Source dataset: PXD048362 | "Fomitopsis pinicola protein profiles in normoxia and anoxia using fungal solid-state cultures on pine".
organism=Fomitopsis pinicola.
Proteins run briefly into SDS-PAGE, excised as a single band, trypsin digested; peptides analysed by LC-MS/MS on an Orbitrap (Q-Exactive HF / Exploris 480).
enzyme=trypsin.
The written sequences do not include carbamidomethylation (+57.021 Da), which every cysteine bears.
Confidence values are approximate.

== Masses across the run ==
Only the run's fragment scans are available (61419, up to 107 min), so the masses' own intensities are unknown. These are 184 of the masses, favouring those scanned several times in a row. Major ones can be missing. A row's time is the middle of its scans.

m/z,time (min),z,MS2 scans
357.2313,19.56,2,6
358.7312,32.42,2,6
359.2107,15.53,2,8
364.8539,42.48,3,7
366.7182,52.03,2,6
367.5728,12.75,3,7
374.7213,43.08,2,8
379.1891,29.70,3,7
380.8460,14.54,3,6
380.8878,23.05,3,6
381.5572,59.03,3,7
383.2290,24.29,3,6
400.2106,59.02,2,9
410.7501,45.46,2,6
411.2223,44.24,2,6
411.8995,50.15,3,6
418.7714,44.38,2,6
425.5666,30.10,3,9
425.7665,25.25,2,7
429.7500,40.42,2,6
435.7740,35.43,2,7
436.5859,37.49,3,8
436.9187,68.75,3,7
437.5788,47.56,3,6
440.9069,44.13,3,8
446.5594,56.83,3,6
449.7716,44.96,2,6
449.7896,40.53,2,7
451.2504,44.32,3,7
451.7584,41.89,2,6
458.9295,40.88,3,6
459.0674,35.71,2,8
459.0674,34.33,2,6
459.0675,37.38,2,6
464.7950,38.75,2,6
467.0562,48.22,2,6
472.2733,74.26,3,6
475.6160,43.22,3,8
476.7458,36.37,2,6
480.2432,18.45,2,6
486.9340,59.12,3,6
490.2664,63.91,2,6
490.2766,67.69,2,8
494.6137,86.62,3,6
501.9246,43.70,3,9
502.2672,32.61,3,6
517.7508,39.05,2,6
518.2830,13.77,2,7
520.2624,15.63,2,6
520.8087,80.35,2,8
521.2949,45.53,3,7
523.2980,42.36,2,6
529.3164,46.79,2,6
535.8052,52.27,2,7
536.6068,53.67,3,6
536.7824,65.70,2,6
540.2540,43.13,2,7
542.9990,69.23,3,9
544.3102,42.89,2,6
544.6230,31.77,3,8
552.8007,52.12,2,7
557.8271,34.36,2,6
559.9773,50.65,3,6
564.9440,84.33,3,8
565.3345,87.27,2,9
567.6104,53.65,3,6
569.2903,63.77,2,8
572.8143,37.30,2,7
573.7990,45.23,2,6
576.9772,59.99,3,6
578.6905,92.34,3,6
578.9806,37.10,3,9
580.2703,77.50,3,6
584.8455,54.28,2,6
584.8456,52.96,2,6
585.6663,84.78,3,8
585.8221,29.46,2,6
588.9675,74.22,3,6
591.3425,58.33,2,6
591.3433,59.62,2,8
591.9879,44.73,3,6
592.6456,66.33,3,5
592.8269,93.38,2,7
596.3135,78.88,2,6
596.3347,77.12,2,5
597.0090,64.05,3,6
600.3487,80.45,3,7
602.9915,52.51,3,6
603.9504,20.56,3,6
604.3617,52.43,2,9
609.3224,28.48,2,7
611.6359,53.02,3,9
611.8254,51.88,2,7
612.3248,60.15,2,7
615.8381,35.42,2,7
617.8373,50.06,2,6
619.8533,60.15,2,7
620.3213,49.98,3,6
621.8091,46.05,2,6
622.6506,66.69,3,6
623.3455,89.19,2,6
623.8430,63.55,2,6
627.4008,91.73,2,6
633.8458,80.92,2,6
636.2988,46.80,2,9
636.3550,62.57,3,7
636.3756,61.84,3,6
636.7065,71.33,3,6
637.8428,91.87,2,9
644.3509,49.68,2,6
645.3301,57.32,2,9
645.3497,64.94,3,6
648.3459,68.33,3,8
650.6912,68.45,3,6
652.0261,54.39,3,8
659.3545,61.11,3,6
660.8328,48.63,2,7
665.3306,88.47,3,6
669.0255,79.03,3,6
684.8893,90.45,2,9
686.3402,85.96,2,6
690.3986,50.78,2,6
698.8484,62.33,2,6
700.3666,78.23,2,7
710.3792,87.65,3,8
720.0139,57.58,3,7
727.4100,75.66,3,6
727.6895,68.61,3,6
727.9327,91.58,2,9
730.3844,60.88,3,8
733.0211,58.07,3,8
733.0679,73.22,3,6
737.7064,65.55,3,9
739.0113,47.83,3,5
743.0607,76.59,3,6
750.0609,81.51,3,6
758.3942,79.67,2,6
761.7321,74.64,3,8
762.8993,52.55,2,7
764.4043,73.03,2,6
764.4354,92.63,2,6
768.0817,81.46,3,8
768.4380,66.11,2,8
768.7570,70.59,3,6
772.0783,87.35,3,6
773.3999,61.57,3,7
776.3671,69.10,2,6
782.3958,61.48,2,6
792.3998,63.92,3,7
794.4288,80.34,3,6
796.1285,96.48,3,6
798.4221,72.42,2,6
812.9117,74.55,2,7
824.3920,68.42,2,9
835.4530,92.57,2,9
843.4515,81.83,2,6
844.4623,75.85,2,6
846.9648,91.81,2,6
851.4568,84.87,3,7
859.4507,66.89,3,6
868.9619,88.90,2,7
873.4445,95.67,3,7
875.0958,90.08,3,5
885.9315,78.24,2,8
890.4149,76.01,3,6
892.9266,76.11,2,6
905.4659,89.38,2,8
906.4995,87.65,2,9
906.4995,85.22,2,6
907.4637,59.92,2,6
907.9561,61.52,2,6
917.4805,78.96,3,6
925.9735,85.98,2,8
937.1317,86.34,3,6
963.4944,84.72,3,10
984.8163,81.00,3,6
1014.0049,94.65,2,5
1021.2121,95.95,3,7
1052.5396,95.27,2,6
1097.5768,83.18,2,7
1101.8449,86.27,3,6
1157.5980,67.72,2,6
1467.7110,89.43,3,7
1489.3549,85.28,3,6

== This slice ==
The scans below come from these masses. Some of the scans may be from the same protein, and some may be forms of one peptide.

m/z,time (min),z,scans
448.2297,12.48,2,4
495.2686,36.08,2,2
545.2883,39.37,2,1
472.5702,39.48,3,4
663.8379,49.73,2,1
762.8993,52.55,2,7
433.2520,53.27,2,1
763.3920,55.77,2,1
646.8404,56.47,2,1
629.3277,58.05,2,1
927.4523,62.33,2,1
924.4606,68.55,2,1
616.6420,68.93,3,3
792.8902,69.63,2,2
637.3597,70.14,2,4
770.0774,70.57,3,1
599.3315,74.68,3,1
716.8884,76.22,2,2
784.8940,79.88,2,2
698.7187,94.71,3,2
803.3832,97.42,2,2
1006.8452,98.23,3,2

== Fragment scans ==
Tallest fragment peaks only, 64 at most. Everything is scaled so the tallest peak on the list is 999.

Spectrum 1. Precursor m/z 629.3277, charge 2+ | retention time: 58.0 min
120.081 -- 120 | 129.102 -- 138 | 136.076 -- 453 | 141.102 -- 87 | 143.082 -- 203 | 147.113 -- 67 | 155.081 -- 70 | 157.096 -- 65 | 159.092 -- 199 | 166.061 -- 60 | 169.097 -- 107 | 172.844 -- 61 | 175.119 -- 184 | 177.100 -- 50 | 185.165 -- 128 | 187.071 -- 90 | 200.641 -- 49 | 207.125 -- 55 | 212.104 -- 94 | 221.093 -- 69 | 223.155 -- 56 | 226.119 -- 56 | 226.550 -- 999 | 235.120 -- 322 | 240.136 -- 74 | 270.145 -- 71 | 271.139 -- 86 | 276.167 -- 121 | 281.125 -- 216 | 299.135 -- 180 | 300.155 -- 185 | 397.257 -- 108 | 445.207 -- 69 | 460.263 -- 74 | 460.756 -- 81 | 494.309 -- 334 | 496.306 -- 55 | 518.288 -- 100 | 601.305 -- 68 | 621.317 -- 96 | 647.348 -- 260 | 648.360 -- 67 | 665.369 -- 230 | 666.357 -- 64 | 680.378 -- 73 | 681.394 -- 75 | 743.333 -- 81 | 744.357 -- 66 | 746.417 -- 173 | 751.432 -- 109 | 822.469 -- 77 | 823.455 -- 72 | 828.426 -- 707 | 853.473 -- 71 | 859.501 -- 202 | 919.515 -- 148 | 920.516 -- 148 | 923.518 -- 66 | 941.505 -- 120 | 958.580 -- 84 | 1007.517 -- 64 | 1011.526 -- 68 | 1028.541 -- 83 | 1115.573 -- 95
Interpretation: AASSIYFIETR 99%
Peaks accounted for: y1 = 175.119 | y2 = 276.167 | y4 = 518.288 | y6 = 828.426 | y7 = 941.505 | y8 = 1028.541 | y9 = 1115.573 | b2 = 143.082 | y5-18 = 647.348 | b3-18 = 212.104 | b4-18 = 299.135 | imm F = 120.081 | imm Y = 136.076

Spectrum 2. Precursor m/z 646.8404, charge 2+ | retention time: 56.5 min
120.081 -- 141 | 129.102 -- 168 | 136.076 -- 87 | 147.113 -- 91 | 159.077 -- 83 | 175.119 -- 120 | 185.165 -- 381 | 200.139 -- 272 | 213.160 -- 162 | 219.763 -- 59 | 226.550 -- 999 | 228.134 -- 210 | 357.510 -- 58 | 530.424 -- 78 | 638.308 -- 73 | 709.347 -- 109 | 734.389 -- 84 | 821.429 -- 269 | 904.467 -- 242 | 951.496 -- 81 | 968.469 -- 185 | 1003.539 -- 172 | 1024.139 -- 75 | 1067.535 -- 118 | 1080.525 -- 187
Interpretation: VIEEIAEGTFGK 90%
Peaks accounted for: y1 = 147.113 | y6 = 638.308 | y7 = 709.347 | y9 = 951.496 | y10 = 1080.525 | b2 = 213.160 | y1-18 = 129.102 | a2 = 185.165 | imm F = 120.081

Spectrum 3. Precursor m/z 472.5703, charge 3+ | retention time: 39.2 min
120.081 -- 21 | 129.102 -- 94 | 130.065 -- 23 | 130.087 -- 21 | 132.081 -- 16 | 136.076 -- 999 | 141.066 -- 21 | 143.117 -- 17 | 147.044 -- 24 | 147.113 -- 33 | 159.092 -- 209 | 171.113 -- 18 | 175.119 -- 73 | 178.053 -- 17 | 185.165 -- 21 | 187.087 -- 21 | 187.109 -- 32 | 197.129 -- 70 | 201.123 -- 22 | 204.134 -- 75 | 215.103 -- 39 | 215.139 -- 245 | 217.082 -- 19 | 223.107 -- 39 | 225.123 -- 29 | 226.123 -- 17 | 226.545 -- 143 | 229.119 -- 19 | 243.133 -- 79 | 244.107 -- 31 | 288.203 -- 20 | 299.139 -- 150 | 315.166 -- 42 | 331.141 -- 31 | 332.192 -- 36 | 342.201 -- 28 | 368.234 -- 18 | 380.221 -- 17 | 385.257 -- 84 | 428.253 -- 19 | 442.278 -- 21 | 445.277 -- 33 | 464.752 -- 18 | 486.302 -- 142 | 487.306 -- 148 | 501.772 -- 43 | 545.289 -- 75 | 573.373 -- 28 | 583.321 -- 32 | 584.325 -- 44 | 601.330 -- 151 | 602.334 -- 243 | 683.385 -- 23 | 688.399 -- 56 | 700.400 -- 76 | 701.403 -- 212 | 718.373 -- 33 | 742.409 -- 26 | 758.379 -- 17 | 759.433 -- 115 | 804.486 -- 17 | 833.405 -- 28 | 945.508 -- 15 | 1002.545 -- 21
Interpretation: YYSGWADKIQGK 99%
Peaks accounted for: y1 = 147.113 | y2 = 204.134 | y3 = 332.192 | y4 = 445.277 | y5 = 573.373 | y6 = 688.399 | y7 = 759.433 | y7^2 = 380.221 | y8 = 945.508 | y9 = 1002.545 | y9^2 = 501.772 | y10^2 = 545.289 | y1-18 = 129.102 | y1-17 = 130.087 | y2-17 = 187.109 | y3-17 = 315.166 | y4-17 = 428.253 | y7-17 = 742.409 | y8-17^2 = 464.752 | a2 = 299.139 | internal-GW = 244.107 | internal-SGW = 331.141 | imm Y = 136.076 | imm W = 159.092

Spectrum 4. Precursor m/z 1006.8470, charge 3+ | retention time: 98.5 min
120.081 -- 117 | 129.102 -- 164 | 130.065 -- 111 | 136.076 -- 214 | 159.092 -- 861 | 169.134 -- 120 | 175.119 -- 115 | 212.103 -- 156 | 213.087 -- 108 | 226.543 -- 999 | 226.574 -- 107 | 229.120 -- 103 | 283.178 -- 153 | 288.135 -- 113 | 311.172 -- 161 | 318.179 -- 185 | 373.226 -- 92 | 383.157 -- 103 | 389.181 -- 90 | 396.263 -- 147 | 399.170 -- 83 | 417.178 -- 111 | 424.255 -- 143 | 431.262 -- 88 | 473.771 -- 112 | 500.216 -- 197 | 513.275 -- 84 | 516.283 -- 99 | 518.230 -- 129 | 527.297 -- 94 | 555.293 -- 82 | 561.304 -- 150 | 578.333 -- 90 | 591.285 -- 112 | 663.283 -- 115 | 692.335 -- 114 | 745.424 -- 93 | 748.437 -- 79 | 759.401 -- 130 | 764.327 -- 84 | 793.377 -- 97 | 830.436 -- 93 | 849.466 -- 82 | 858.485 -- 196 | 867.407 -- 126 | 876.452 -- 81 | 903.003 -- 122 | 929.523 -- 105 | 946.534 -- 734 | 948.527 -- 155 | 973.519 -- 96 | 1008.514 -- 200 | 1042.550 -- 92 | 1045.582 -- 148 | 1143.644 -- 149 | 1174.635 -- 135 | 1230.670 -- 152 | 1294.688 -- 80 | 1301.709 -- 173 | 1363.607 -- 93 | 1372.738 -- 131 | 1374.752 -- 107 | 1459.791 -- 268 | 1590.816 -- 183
Interpretation: [Acetyl]-STWTYTFNTAPFKGTVEVPTGLFINGK 90%
Peaks accounted for: y3 = 318.179 | y4 = 431.262 | y5 = 578.333 | y7 = 748.437 | y8 = 849.466 | y9 = 946.534 | y9^2 = 473.771 | y11 = 1174.635 | y13 = 1374.752 | y20^2 = 1045.582 | b3 = 417.178 | b4 = 518.230 | y1-18 = 129.102 | y5-17 = 561.304 | y9-17 = 929.523 | b2-18 = 213.087 | b3-18 = 399.170 | b4-18 = 500.216 | b5-18 = 663.283 | b6-18 = 764.327 | a3 = 389.181 | internal-VE = 229.120 | internal-TW = 288.135 | internal-PFK = 373.226 | internal-PTGLF = 516.283 | imm F = 120.081 | imm Y = 136.076 | imm W = 159.092

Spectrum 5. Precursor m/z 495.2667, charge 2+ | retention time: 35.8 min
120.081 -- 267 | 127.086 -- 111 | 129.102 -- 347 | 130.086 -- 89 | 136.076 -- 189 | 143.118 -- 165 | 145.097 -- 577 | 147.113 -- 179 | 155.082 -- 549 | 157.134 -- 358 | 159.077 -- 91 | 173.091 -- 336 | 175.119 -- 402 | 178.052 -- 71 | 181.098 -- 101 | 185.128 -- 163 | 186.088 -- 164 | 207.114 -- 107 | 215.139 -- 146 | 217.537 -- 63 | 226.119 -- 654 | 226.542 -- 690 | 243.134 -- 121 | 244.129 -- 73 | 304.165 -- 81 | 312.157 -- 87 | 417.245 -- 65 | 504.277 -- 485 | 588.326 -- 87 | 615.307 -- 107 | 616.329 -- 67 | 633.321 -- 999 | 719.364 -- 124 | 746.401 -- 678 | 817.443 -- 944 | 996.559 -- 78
Interpretation: ATALESLER 99%
Peaks accounted for: y1 = 175.119 | y2 = 304.165 | y3 = 417.245 | y4 = 504.277 | y5 = 633.321 | y6 = 746.401 | y7 = 817.443 | b2 = 173.091 | b3 = 244.129 | y5-18 = 615.307 | b2-18 = 155.082 | b3-18 = 226.119 | a2 = 145.097 | internal-AL-28 = 157.134 | internal-AL = 185.128 | internal-LE-28 = 215.139 | internal-LE = 243.134

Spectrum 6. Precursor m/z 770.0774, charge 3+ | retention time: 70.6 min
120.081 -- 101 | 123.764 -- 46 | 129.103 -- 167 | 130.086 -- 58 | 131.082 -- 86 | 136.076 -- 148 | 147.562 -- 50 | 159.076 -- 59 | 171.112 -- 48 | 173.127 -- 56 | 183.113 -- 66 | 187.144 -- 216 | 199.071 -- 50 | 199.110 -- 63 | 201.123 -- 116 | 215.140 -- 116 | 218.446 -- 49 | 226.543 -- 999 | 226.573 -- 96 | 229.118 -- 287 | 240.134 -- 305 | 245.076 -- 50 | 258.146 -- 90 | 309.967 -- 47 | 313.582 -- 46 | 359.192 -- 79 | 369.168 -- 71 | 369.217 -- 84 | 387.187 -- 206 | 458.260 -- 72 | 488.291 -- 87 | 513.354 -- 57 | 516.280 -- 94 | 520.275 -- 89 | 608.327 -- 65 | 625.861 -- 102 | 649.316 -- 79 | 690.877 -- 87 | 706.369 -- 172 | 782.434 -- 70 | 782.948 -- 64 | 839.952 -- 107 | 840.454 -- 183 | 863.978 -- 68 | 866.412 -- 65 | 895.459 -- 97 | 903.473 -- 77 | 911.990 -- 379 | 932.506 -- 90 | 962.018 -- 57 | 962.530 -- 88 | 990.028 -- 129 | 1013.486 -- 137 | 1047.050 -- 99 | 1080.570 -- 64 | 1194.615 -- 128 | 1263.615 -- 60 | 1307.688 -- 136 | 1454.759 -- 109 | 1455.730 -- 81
Interpretation: GTVEVPTGLFINGKFVEGSTQK 99%
Peaks accounted for: y5 = 520.275 | y6 = 649.316 | y8 = 895.459 | y10 = 1080.570 | y11 = 1194.615 | y12 = 1307.688 | y13 = 1454.759 | y17^2 = 911.990 | b2 = 159.076 | b3 = 258.146 | b4 = 387.187 | y1-18 = 129.103 | y1-17 = 130.086 | y3-17 = 359.192 | y17-17^2 = 903.473 | b3-18 = 240.134 | a2 = 131.082 | internal-PTGLF = 516.280 | imm F = 120.081

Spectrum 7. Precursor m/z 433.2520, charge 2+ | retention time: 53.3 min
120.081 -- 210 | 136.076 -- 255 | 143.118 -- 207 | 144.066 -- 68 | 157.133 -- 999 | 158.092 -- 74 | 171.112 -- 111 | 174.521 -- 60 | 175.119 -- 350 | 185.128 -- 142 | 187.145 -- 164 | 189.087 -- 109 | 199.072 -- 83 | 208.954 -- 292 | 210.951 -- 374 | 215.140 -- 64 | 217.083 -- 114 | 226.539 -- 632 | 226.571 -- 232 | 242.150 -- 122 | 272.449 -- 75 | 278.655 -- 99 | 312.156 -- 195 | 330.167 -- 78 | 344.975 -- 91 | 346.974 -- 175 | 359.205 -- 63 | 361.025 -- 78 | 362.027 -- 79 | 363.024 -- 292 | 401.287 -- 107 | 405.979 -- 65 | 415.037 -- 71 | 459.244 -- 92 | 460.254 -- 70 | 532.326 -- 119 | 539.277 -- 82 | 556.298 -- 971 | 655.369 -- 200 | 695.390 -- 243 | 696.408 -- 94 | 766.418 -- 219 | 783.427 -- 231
Interpretation: VAYMLLR 99%
Peaks accounted for: y1 = 175.119 | y3 = 401.287 | y4 = 532.326 | y5 = 695.390 | b2 = 171.112 | y1-17 = 158.092 | a2 = 143.118 | imm Y = 136.076
Probably co-isolated: ALDTIQVPFHR/3 at m/z 432.91, with b2 = 185.128 | y3 = 459.244 | y4 = 556.298 | y5 = 655.369 | y6 = 783.427

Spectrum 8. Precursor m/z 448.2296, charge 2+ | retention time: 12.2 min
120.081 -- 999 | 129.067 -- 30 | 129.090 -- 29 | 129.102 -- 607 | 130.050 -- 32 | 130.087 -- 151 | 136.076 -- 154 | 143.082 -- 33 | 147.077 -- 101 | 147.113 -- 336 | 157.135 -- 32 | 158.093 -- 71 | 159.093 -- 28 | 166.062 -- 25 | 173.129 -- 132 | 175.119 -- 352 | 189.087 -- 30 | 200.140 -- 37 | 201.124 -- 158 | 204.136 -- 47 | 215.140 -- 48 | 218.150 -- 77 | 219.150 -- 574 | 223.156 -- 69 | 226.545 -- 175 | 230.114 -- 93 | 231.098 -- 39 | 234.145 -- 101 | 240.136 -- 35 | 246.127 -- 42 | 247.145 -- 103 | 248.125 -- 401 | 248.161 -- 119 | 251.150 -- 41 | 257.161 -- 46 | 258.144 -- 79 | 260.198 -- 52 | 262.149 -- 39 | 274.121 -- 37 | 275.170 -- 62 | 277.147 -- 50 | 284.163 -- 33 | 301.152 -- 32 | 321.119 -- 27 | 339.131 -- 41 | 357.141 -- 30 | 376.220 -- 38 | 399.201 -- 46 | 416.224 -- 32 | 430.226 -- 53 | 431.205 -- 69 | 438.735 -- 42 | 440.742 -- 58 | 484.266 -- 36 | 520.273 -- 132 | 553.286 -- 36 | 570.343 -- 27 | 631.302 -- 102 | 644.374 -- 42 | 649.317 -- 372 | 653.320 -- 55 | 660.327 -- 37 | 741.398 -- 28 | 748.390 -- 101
Interpretation: FVEGSTQK 99%
Peaks accounted for: y1 = 147.113 | y2 = 275.170 | y3 = 376.220 | y5 = 520.273 | y6 = 649.317 | y7 = 748.390 | b2 = 247.145 | y1-18 = 129.102 | y1-17 = 130.087 | y2-18 = 257.161 | y2-17 = 258.144 | y6-18 = 631.302 | a2 = 219.150 | internal-ST = 189.087 | internal-TQ = 230.114 | imm F = 120.081

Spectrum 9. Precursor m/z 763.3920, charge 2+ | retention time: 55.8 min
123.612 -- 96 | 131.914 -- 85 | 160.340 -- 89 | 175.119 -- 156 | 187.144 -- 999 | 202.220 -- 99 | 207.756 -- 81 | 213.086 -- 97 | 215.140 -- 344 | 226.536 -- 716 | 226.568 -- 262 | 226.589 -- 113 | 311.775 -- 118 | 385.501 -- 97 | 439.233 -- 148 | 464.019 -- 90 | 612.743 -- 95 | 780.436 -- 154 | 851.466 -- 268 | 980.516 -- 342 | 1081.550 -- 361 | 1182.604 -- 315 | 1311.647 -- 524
Interpretation: TIETTEAQ[Deamidated]LVYTR 95%
Peaks accounted for: y1 = 175.119 | y3 = 439.233 | y6 = 780.436 | y7 = 851.466 | y8 = 980.516 | y9 = 1081.550 | y10 = 1182.604 | y11 = 1311.647 | b2 = 215.140 | a2 = 187.144

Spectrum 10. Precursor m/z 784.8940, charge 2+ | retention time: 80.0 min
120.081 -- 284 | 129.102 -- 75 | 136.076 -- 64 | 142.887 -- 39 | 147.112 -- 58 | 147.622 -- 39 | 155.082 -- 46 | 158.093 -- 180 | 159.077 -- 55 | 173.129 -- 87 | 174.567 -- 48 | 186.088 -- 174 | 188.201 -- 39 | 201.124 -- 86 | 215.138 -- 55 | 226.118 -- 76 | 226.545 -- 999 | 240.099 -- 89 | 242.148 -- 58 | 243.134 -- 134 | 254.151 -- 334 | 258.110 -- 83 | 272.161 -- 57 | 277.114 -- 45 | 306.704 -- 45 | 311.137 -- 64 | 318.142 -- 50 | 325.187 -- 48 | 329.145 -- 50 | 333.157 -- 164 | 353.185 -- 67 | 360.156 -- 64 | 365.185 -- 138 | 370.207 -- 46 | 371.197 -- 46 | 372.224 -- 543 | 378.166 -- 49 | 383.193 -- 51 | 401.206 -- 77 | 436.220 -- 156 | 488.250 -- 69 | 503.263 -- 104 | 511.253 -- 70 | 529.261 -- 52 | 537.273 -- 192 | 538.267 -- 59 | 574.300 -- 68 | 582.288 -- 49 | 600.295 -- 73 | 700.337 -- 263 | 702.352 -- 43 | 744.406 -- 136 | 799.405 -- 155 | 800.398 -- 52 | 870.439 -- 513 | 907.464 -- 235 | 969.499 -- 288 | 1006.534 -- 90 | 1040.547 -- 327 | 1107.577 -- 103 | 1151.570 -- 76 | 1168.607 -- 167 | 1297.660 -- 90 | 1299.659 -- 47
Interpretation: NAFETVYGLAMPGAK 99%
Peaks accounted for: y1 = 147.112 | y4 = 372.224 | y5 = 503.263 | y6 = 574.300 | y8 = 744.406 | y9 = 907.464 | y10 = 1006.534 | y11 = 1107.577 | b2 = 186.088 | b3 = 333.157 | y1-18 = 129.102 | y2-17 = 201.124 | a2 = 158.093 | internal-PGA = 226.118 | internal-GLA = 242.148 | internal-FET-18 = 360.156 | internal-FET = 378.166 | imm F = 120.081 | imm Y = 136.076

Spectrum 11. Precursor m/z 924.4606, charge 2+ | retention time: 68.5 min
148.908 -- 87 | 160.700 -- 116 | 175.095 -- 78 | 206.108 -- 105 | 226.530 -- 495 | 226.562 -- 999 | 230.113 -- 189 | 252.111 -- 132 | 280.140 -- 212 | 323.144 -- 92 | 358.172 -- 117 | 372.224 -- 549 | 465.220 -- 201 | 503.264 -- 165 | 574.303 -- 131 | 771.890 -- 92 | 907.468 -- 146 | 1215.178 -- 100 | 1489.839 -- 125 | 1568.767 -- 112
Against scan 10, the neutral mass is about 279.13 Da heavier. Recurring here: that scan's y4, y5, y6 and y9. Moved by the same mass: scan 10's b2 to 465.220 (b5 here).
Interpretation: AAHNAFETVYGLAMPGAK 90%
Peaks accounted for: y4 = 372.224 | y5 = 503.264 | y6 = 574.303 | y9 = 907.468 | y15 = 1568.767 | b3 = 280.140 | b5 = 465.220 | internal-AHN = 323.144

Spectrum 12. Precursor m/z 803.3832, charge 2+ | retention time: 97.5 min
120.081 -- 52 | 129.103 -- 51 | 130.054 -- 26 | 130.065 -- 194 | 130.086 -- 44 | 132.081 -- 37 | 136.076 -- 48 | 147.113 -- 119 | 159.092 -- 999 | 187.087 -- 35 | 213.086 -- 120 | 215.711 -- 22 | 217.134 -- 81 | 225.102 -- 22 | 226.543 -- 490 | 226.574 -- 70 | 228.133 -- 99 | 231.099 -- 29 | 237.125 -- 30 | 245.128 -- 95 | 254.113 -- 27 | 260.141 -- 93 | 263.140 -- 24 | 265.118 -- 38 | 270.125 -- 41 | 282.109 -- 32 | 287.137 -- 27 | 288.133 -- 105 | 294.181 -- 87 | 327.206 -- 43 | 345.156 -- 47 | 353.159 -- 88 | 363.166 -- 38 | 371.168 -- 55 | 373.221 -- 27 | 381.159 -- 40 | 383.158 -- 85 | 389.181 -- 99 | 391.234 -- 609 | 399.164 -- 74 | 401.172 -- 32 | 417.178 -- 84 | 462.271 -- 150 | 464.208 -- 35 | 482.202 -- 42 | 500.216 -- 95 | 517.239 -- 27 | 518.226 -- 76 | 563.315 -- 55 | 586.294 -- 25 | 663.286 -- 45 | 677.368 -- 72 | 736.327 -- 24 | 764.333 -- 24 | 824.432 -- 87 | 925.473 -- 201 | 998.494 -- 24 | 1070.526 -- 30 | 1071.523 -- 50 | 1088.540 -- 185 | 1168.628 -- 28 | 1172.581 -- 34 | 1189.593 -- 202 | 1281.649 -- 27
Interpretation: [Acetyl]-STWTYTFNTAPFK 99%
Peaks accounted for: y1 = 147.113 | y2 = 294.181 | y3 = 391.234 | y4 = 462.271 | y5 = 563.315 | y6 = 677.368 | y7 = 824.432 | y8 = 925.473 | y9 = 1088.540 | y10 = 1189.593 | b2 = 231.099 | b3 = 417.178 | b4 = 518.226 | y1-18 = 129.103 | y1-17 = 130.086 | y3-18 = 373.221 | y9-18 = 1070.526 | y9-17 = 1071.523 | y10-17 = 1172.581 | y10-18^2 = 586.294 | b2-18 = 213.086 | b3-18 = 399.164 | b4-18 = 500.216 | b5-18 = 663.286 | b6-18 = 764.333 | a3 = 389.181 | internal-PF-28 = 217.134 | internal-TY-28 = 237.125 | internal-PF = 245.128 | internal-TW-28 = 260.141 | internal-TY = 265.118 | internal-TW-18 = 270.125 | internal-NTA = 287.137 | internal-TW = 288.133 | internal-TFN-18 = 345.156 | internal-TFN = 363.166 | imm F = 120.081 | imm Y = 136.076 | imm W = 159.092

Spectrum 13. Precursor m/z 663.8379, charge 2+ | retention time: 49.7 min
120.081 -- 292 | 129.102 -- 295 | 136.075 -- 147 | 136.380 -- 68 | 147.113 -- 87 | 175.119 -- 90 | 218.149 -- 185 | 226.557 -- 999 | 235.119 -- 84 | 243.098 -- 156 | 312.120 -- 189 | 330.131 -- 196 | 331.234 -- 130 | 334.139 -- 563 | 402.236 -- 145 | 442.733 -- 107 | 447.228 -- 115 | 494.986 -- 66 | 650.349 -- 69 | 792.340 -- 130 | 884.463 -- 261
Interpretation: [Acetyl]-AESIPHTFPASK 99%
Peaks accounted for: y1 = 147.113 | y4 = 402.236 | y6 = 650.349 | y8 = 884.463 | y8^2 = 442.733 | b2 = 243.098 | b3 = 330.131 | y1-18 = 129.102 | b3-18 = 312.120 | imm F = 120.081

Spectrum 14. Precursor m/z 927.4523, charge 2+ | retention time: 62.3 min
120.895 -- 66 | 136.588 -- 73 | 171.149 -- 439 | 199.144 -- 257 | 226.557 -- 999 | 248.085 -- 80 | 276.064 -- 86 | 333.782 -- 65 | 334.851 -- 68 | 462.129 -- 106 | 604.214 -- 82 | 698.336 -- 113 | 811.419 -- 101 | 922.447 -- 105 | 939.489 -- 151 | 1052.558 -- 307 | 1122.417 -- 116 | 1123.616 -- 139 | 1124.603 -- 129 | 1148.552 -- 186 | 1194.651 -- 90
Interpretation: VVADCDAALQLDSSYVK 90%
Peaks accounted for: y6 = 698.336 | y7 = 811.419 | y8 = 939.489 | y9 = 1052.558 | y10 = 1123.616 | y11 = 1194.651 | b2 = 199.144 | y8-17 = 922.447 | a2 = 171.149 | internal-DC = 276.064 | internal-ADCD = 462.129

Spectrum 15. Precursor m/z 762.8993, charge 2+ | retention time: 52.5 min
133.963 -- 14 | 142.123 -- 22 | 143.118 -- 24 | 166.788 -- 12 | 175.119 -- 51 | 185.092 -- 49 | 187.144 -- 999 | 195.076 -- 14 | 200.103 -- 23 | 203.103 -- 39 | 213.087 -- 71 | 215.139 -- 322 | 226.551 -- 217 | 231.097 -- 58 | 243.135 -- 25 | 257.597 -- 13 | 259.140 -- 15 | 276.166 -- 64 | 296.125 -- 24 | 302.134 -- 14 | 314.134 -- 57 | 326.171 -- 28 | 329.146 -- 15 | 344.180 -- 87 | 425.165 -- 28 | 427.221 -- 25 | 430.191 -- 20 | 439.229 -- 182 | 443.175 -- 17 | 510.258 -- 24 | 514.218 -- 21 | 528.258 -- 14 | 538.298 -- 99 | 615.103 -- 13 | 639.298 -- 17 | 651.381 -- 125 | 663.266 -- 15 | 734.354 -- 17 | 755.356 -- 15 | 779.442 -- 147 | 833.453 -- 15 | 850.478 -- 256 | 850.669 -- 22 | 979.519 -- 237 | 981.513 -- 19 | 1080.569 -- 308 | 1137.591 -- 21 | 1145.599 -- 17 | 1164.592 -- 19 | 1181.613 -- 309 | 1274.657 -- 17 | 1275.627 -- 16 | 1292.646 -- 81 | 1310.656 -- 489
Relative to scan 9, the neutral mass is about 0.99 Da lighter. Shared peaks include that scan's b2, y1 and y3. Shifted by that mass: that scan's y6 to 779.442, y7 to 850.478, y8 to 979.519, y9 to 1080.569, y10 to 1181.613.
Interpretation: TIETTEAQLVYTR 99%
Peaks accounted for: y1 = 175.119 | y2 = 276.166 | y3 = 439.229 | y4 = 538.298 | y5 = 651.381 | y6 = 779.442 | y7 = 850.478 | y8 = 979.519 | y9 = 1080.569 | y10 = 1181.613 | y11 = 1310.656 | b2 = 215.139 | b3 = 344.180 | y2-17 = 259.140 | y7-17 = 833.453 | y10-17 = 1164.592 | y11-18 = 1292.646 | b3-18 = 326.171 | b4-18 = 427.221 | a2 = 187.144 | internal-TT-18 = 185.092 | internal-AQ = 200.103 | internal-TT = 203.103 | internal-ET-18 = 213.087 | internal-ET = 231.097 | internal-IE = 243.135 | internal-TEA = 302.134 | internal-EAQ = 329.146 | internal-TEAQ = 430.191

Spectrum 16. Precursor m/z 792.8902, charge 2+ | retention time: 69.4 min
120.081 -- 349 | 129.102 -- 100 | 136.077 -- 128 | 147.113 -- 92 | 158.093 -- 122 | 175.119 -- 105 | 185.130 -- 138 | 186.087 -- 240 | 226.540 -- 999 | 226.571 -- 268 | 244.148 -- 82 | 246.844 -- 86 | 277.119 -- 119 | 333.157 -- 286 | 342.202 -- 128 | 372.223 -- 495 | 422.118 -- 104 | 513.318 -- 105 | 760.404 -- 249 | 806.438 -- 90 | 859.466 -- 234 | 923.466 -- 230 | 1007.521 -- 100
Compared with scan 10, the neutral mass is about 15.99 Da heavier. The peaks in common include scan 10's b2, b3, y1 and y4. Shifted by that mass: scan 10's y8 to 760.404, y9 to 923.466.
Interpretation: NAFETVYGLAM[Oxidation]PGAK 90%
Peaks accounted for: y1 = 147.113 | y4 = 372.223 | y8 = 760.404 | y9 = 923.466 | b2 = 186.087 | b3 = 333.157 | y1-18 = 129.102 | y9-64 = 859.466 | a2 = 158.093 | internal-LA = 185.130 | internal-FE = 277.119 | imm F = 120.081 | imm Y = 136.077

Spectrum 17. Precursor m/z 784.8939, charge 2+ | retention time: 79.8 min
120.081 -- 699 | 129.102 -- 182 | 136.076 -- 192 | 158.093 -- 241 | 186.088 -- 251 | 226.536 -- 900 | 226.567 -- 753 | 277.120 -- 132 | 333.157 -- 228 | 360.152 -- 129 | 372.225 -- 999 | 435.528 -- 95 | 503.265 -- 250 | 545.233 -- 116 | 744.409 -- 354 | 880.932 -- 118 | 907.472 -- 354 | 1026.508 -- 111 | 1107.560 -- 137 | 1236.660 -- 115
The same precursor as scan 10 and at about the same time. The peaks in common include scan 10's b2, b3, y4, y5, y8 and y9.
Interpretation: NAFETVYGLAMPGAK 90%
Peaks accounted for: y4 = 372.225 | y5 = 503.265 | y8 = 744.409 | y9 = 907.472 | b2 = 186.088 | b3 = 333.157 | y1-18 = 129.102 | b5-18 = 545.233 | a2 = 158.093 | internal-FE = 277.120 | imm F = 120.081 | imm Y = 136.076

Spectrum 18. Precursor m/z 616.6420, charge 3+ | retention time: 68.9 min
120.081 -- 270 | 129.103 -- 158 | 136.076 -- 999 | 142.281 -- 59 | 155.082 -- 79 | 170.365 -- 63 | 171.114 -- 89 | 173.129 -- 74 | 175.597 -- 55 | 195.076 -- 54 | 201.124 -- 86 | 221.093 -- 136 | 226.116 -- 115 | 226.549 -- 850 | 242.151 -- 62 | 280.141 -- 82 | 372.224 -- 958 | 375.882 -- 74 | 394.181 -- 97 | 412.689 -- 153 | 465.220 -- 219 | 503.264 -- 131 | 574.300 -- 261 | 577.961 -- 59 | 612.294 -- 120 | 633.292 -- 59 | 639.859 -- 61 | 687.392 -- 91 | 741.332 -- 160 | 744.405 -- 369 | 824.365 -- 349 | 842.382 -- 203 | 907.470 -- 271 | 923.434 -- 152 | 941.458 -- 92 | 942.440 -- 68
The same neutral mass as scan 11, in a different charge state and at about the same time. The peaks in common include that scan's b3, b5, y4, y5, y6 and y9.
Interpretation: AAHNAFETVYGLAMPGAK 99%
Peaks accounted for: y4 = 372.224 | y5 = 503.264 | y6 = 574.300 | y7 = 687.392 | y8 = 744.405 | y9 = 907.470 | b3 = 280.141 | b4 = 394.181 | b5 = 465.220 | b6 = 612.294 | b7 = 741.332 | b8 = 842.382 | b9 = 941.458 | y1-18 = 129.103 | y2-17 = 201.124 | b8-18 = 824.365 | b8-18^2 = 412.689 | b9-18 = 923.434 | internal-PG = 155.082 | internal-GL = 171.114 | internal-YG = 221.093 | internal-PGA = 226.116 | internal-GLA = 242.151 | imm F = 120.081 | imm Y = 136.076

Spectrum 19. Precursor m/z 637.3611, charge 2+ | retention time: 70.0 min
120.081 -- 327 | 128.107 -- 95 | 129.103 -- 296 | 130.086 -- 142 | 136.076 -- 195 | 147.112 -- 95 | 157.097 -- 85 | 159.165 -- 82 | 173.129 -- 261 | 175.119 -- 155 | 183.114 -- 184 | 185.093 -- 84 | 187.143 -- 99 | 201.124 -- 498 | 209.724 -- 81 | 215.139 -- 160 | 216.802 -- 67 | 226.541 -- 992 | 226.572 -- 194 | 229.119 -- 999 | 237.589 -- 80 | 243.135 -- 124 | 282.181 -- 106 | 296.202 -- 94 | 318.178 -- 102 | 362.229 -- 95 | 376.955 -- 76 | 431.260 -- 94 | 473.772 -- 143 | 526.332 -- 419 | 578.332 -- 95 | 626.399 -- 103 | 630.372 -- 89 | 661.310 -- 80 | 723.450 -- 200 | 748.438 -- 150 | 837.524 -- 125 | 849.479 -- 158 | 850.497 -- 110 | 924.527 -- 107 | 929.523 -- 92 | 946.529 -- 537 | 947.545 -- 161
Against scan 4, the neutral mass is about 1744.81 Da lighter. Recurring here: scan 4's y3, y4, y5, y7, y8, y9 and y9^2.
Interpretation: VEVPTGLFINGK 99%
Peaks accounted for: y1 = 147.112 | y3 = 318.178 | y4 = 431.260 | y5 = 578.332 | y7 = 748.438 | y8 = 849.479 | y9 = 946.529 | y9^2 = 473.772 | b2 = 229.119 | y1-18 = 129.103 | y1-17 = 130.086 | y9-17 = 929.523 | a2 = 201.124 | imm F = 120.081

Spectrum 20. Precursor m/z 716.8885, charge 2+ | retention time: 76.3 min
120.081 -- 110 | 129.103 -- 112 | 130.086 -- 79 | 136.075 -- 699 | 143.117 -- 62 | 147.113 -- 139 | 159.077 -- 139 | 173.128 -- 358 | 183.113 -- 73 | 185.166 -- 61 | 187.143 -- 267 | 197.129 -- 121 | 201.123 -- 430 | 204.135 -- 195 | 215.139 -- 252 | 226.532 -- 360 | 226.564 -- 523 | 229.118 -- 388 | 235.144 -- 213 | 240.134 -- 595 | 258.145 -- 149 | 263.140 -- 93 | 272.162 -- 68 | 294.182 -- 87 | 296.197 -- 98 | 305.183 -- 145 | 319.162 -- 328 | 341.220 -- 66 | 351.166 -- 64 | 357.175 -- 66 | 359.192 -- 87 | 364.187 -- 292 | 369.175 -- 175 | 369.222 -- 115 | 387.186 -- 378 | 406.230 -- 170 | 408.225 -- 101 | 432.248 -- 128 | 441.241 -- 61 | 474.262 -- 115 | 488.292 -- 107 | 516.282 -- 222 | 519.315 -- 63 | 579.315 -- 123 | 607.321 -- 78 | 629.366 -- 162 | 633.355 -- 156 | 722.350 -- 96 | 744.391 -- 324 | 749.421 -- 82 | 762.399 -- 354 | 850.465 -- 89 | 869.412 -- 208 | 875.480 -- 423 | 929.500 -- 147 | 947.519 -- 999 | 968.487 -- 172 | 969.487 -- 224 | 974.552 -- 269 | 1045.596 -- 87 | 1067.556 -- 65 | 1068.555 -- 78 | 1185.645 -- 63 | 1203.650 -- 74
Relative to scan 6, the neutral mass is about 875.45 Da lighter. Shared peaks include that scan's b2, b3 and b4. Shifted by that mass, divided by the ion's charge: that scan's y11 to 319.162 (y3 here), y12 to 432.248 (y4 here), y13 to 579.315 (y5 here), y17^2 to 474.262 (y9^2 here).
Interpretation: GTVEVPTGLFIN[Deamidated]GK 99%
Peaks accounted for: y1 = 147.113 | y2 = 204.135 | y3 = 319.162 | y4 = 432.248 | y5 = 579.315 | y7 = 749.421 | y8 = 850.465 | y9 = 947.519 | y9^2 = 474.262 | b2 = 159.077 | b3 = 258.145 | b4 = 387.186 | y1-18 = 129.103 | y1-17 = 130.086 | b3-18 = 240.134 | b4-18 = 369.175 | a4 = 359.192 | internal-TGL = 272.162 | internal-PTGLF = 516.282 | internal-PTGLFI = 629.366 | imm F = 120.081

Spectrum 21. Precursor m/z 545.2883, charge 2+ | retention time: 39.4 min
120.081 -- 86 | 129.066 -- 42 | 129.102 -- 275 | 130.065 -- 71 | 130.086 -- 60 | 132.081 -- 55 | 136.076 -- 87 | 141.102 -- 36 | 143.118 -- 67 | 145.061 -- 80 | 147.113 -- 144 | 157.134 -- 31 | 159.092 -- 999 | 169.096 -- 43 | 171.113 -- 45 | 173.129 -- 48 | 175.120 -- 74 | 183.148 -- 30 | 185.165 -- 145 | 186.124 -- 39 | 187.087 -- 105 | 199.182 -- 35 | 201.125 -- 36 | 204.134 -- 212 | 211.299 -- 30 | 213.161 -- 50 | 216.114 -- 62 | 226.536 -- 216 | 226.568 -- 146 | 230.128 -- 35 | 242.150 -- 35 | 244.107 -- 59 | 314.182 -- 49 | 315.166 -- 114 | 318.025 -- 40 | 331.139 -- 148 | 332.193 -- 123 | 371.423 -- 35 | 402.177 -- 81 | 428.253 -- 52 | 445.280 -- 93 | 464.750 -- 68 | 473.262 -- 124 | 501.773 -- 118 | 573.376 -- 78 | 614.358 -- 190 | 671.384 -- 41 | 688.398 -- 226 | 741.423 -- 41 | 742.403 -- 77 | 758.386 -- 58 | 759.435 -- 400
Against scan 3, the neutral mass is about 326.13 Da lighter. Recurring here: scan 3's y1, y2, y3, y4, y5, y6, y7 and y9^2.
Interpretation: SGWADKIQGK 99%
Peaks accounted for: y1 = 147.113 | y2 = 204.134 | y3 = 332.193 | y4 = 445.280 | y5 = 573.376 | y6 = 688.398 | y7 = 759.435 | y8^2 = 473.262 | y9^2 = 501.773 | b2 = 145.061 | b3 = 331.139 | b4 = 402.177 | b7 = 758.386 | y1-18 = 129.102 | y1-17 = 130.086 | y2-18 = 186.124 | y3-18 = 314.182 | y3-17 = 315.166 | y4-17 = 428.253 | y7-18 = 741.423 | y7-17 = 742.403 | y8-17^2 = 464.750 | internal-GW-28 = 216.114 | internal-IQ = 242.150 | internal-GW = 244.107 | imm W = 159.092

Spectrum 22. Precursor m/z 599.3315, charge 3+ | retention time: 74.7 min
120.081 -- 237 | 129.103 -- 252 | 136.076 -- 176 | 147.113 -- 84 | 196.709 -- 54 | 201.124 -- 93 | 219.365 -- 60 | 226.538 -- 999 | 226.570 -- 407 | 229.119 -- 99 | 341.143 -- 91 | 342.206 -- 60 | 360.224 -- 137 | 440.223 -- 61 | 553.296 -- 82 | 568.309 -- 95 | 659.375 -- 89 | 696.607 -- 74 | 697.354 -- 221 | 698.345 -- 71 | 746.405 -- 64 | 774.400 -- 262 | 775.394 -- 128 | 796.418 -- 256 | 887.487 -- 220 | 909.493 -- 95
Interpretation: DLKPENVLLDADLNVK 99%
Peaks accounted for: y1 = 147.113 | y3 = 360.224 | y6 = 659.375 | y7 = 774.400 | y8 = 887.487 | b2 = 229.119 | b6 = 697.354 | b7 = 796.418 | y1-18 = 129.103 | a2 = 201.124 | internal-PENVL = 553.296

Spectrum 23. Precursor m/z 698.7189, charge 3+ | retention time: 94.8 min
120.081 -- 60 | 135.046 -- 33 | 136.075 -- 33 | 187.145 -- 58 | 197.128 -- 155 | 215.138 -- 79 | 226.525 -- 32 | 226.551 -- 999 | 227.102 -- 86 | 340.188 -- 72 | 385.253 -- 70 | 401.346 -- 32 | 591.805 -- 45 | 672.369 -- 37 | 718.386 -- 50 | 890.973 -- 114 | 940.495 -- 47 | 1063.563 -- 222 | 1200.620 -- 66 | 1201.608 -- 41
Interpretation: ITVPEILQHPFFTADLPR 90%
Peaks accounted for: y3 = 385.253 | y6 = 672.369 | y9 = 1063.563 | y10 = 1200.620 | y15^2 = 890.973 | y16^2 = 940.495 | b2 = 215.138 | y10-18^2 = 591.805 | b2-18 = 197.128 | a2 = 187.145 | internal-PE = 227.102 | internal-PEI = 340.188 | internal-PEILQH = 718.386 | imm F = 120.081

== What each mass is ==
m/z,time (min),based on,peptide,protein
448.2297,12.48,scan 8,FVEGSTQK,Aldehyde dehydrogenase domain-containing protein (S8DX43)
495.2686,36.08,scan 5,ATALESLER,Uncharacterized protein (S8DTY1)
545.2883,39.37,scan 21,SGWADKIQGK,Aldehyde dehydrogenase domain-containing protein (S8DX43)
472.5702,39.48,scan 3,YYSGWADKIQGK,Aldehyde dehydrogenase domain-containing protein (S8DX43)
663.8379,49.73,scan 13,[Acetyl]-AESIPHTFPASK,non-specific serine/threonine protein kinase (S8DXQ3)
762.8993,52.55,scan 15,TIETTEAQLVYTR,Aldehyde dehydrogenase domain-containing protein (S8DX43)
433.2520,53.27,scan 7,VAYMLLR,non-specific serine/threonine protein kinase (S8DXQ3)
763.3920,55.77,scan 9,TIETTEAQ[Deamidated]LVYTR,Aldehyde dehydrogenase domain-containing protein (S8DX43)
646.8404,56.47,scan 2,VIEEIAEGTFGK,non-specific serine/threonine protein kinase (S8DXQ3)
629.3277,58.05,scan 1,AASSIYFIETR,non-specific serine/threonine protein kinase (S8DXQ3)
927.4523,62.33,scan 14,VVADCDAALQLDSSYVK,Uncharacterized protein (S8DTY1)
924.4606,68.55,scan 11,AAHNAFETVYGLAMPGAK,Aldehyde dehydrogenase domain-containing protein (S8DX43)
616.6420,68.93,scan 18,AAHNAFETVYGLAMPGAK,Aldehyde dehydrogenase domain-containing protein (S8DX43)
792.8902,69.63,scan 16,NAFETVYGLAM[Oxidation]PGAK,Aldehyde dehydrogenase domain-containing protein (S8DX43)
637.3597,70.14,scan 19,VEVPTGLFINGK,Aldehyde dehydrogenase domain-containing protein (S8DX43)
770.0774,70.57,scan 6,GTVEVPTGLFINGKFVEGSTQK,Aldehyde dehydrogenase domain-containing protein (S8DX43)
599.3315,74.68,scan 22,DLKPENVLLDADLNVK,non-specific serine/threonine protein kinase (S8DXQ3)
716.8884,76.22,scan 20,GTVEVPTGLFIN[Deamidated]GK,Aldehyde dehydrogenase domain-containing protein (S8DX43)
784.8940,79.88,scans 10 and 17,NAFETVYGLAMPGAK,Aldehyde dehydrogenase domain-containing protein (S8DX43)
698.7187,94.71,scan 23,ITVPEILQHPFFTADLPR,non-specific serine/threonine protein kinase (S8DXQ3)
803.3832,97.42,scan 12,[Acetyl]-STWTYTFNTAPFK,Aldehyde dehydrogenase domain-containing protein (S8DX43)
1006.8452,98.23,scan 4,[Acetyl]-STWTYTFNTAPFKGTVEVPTGLFINGK,Aldehyde dehydrogenase domain-containing protein (S8DX43)

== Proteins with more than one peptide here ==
- Scans 1, 2, 7, 13, 22 and 23: 6 peptides of non-specific serine/threonine protein kinase (FOMPIDRAFT_1149531, S8DXQ3, Fomitopsis schrenkii). These scans cover residues 2-13, 19-30, 139-154, 257-274, 348-354 and 533-543 of its 639 residues.
- Scans 3, 4, 6, 8, 9, 10, 11, 12, 15, 16, 17, 18, 19, 20 and 21: 11 peptides of Aldehyde dehydrogenase domain-containing protein (FOMPIDRAFT_1131909, S8DX43, Fomitopsis schrenkii). These scans cover residues 2-36, 66-83 and 130-154 of its 498 residues.
- Scans 5 and 14: 2 peptides of Uncharacterized protein (FOMPIDRAFT_50119, S8DTY1, Fomitopsis schrenkii). These scans cover residues 54-70 and 76-84 of its 103 residues.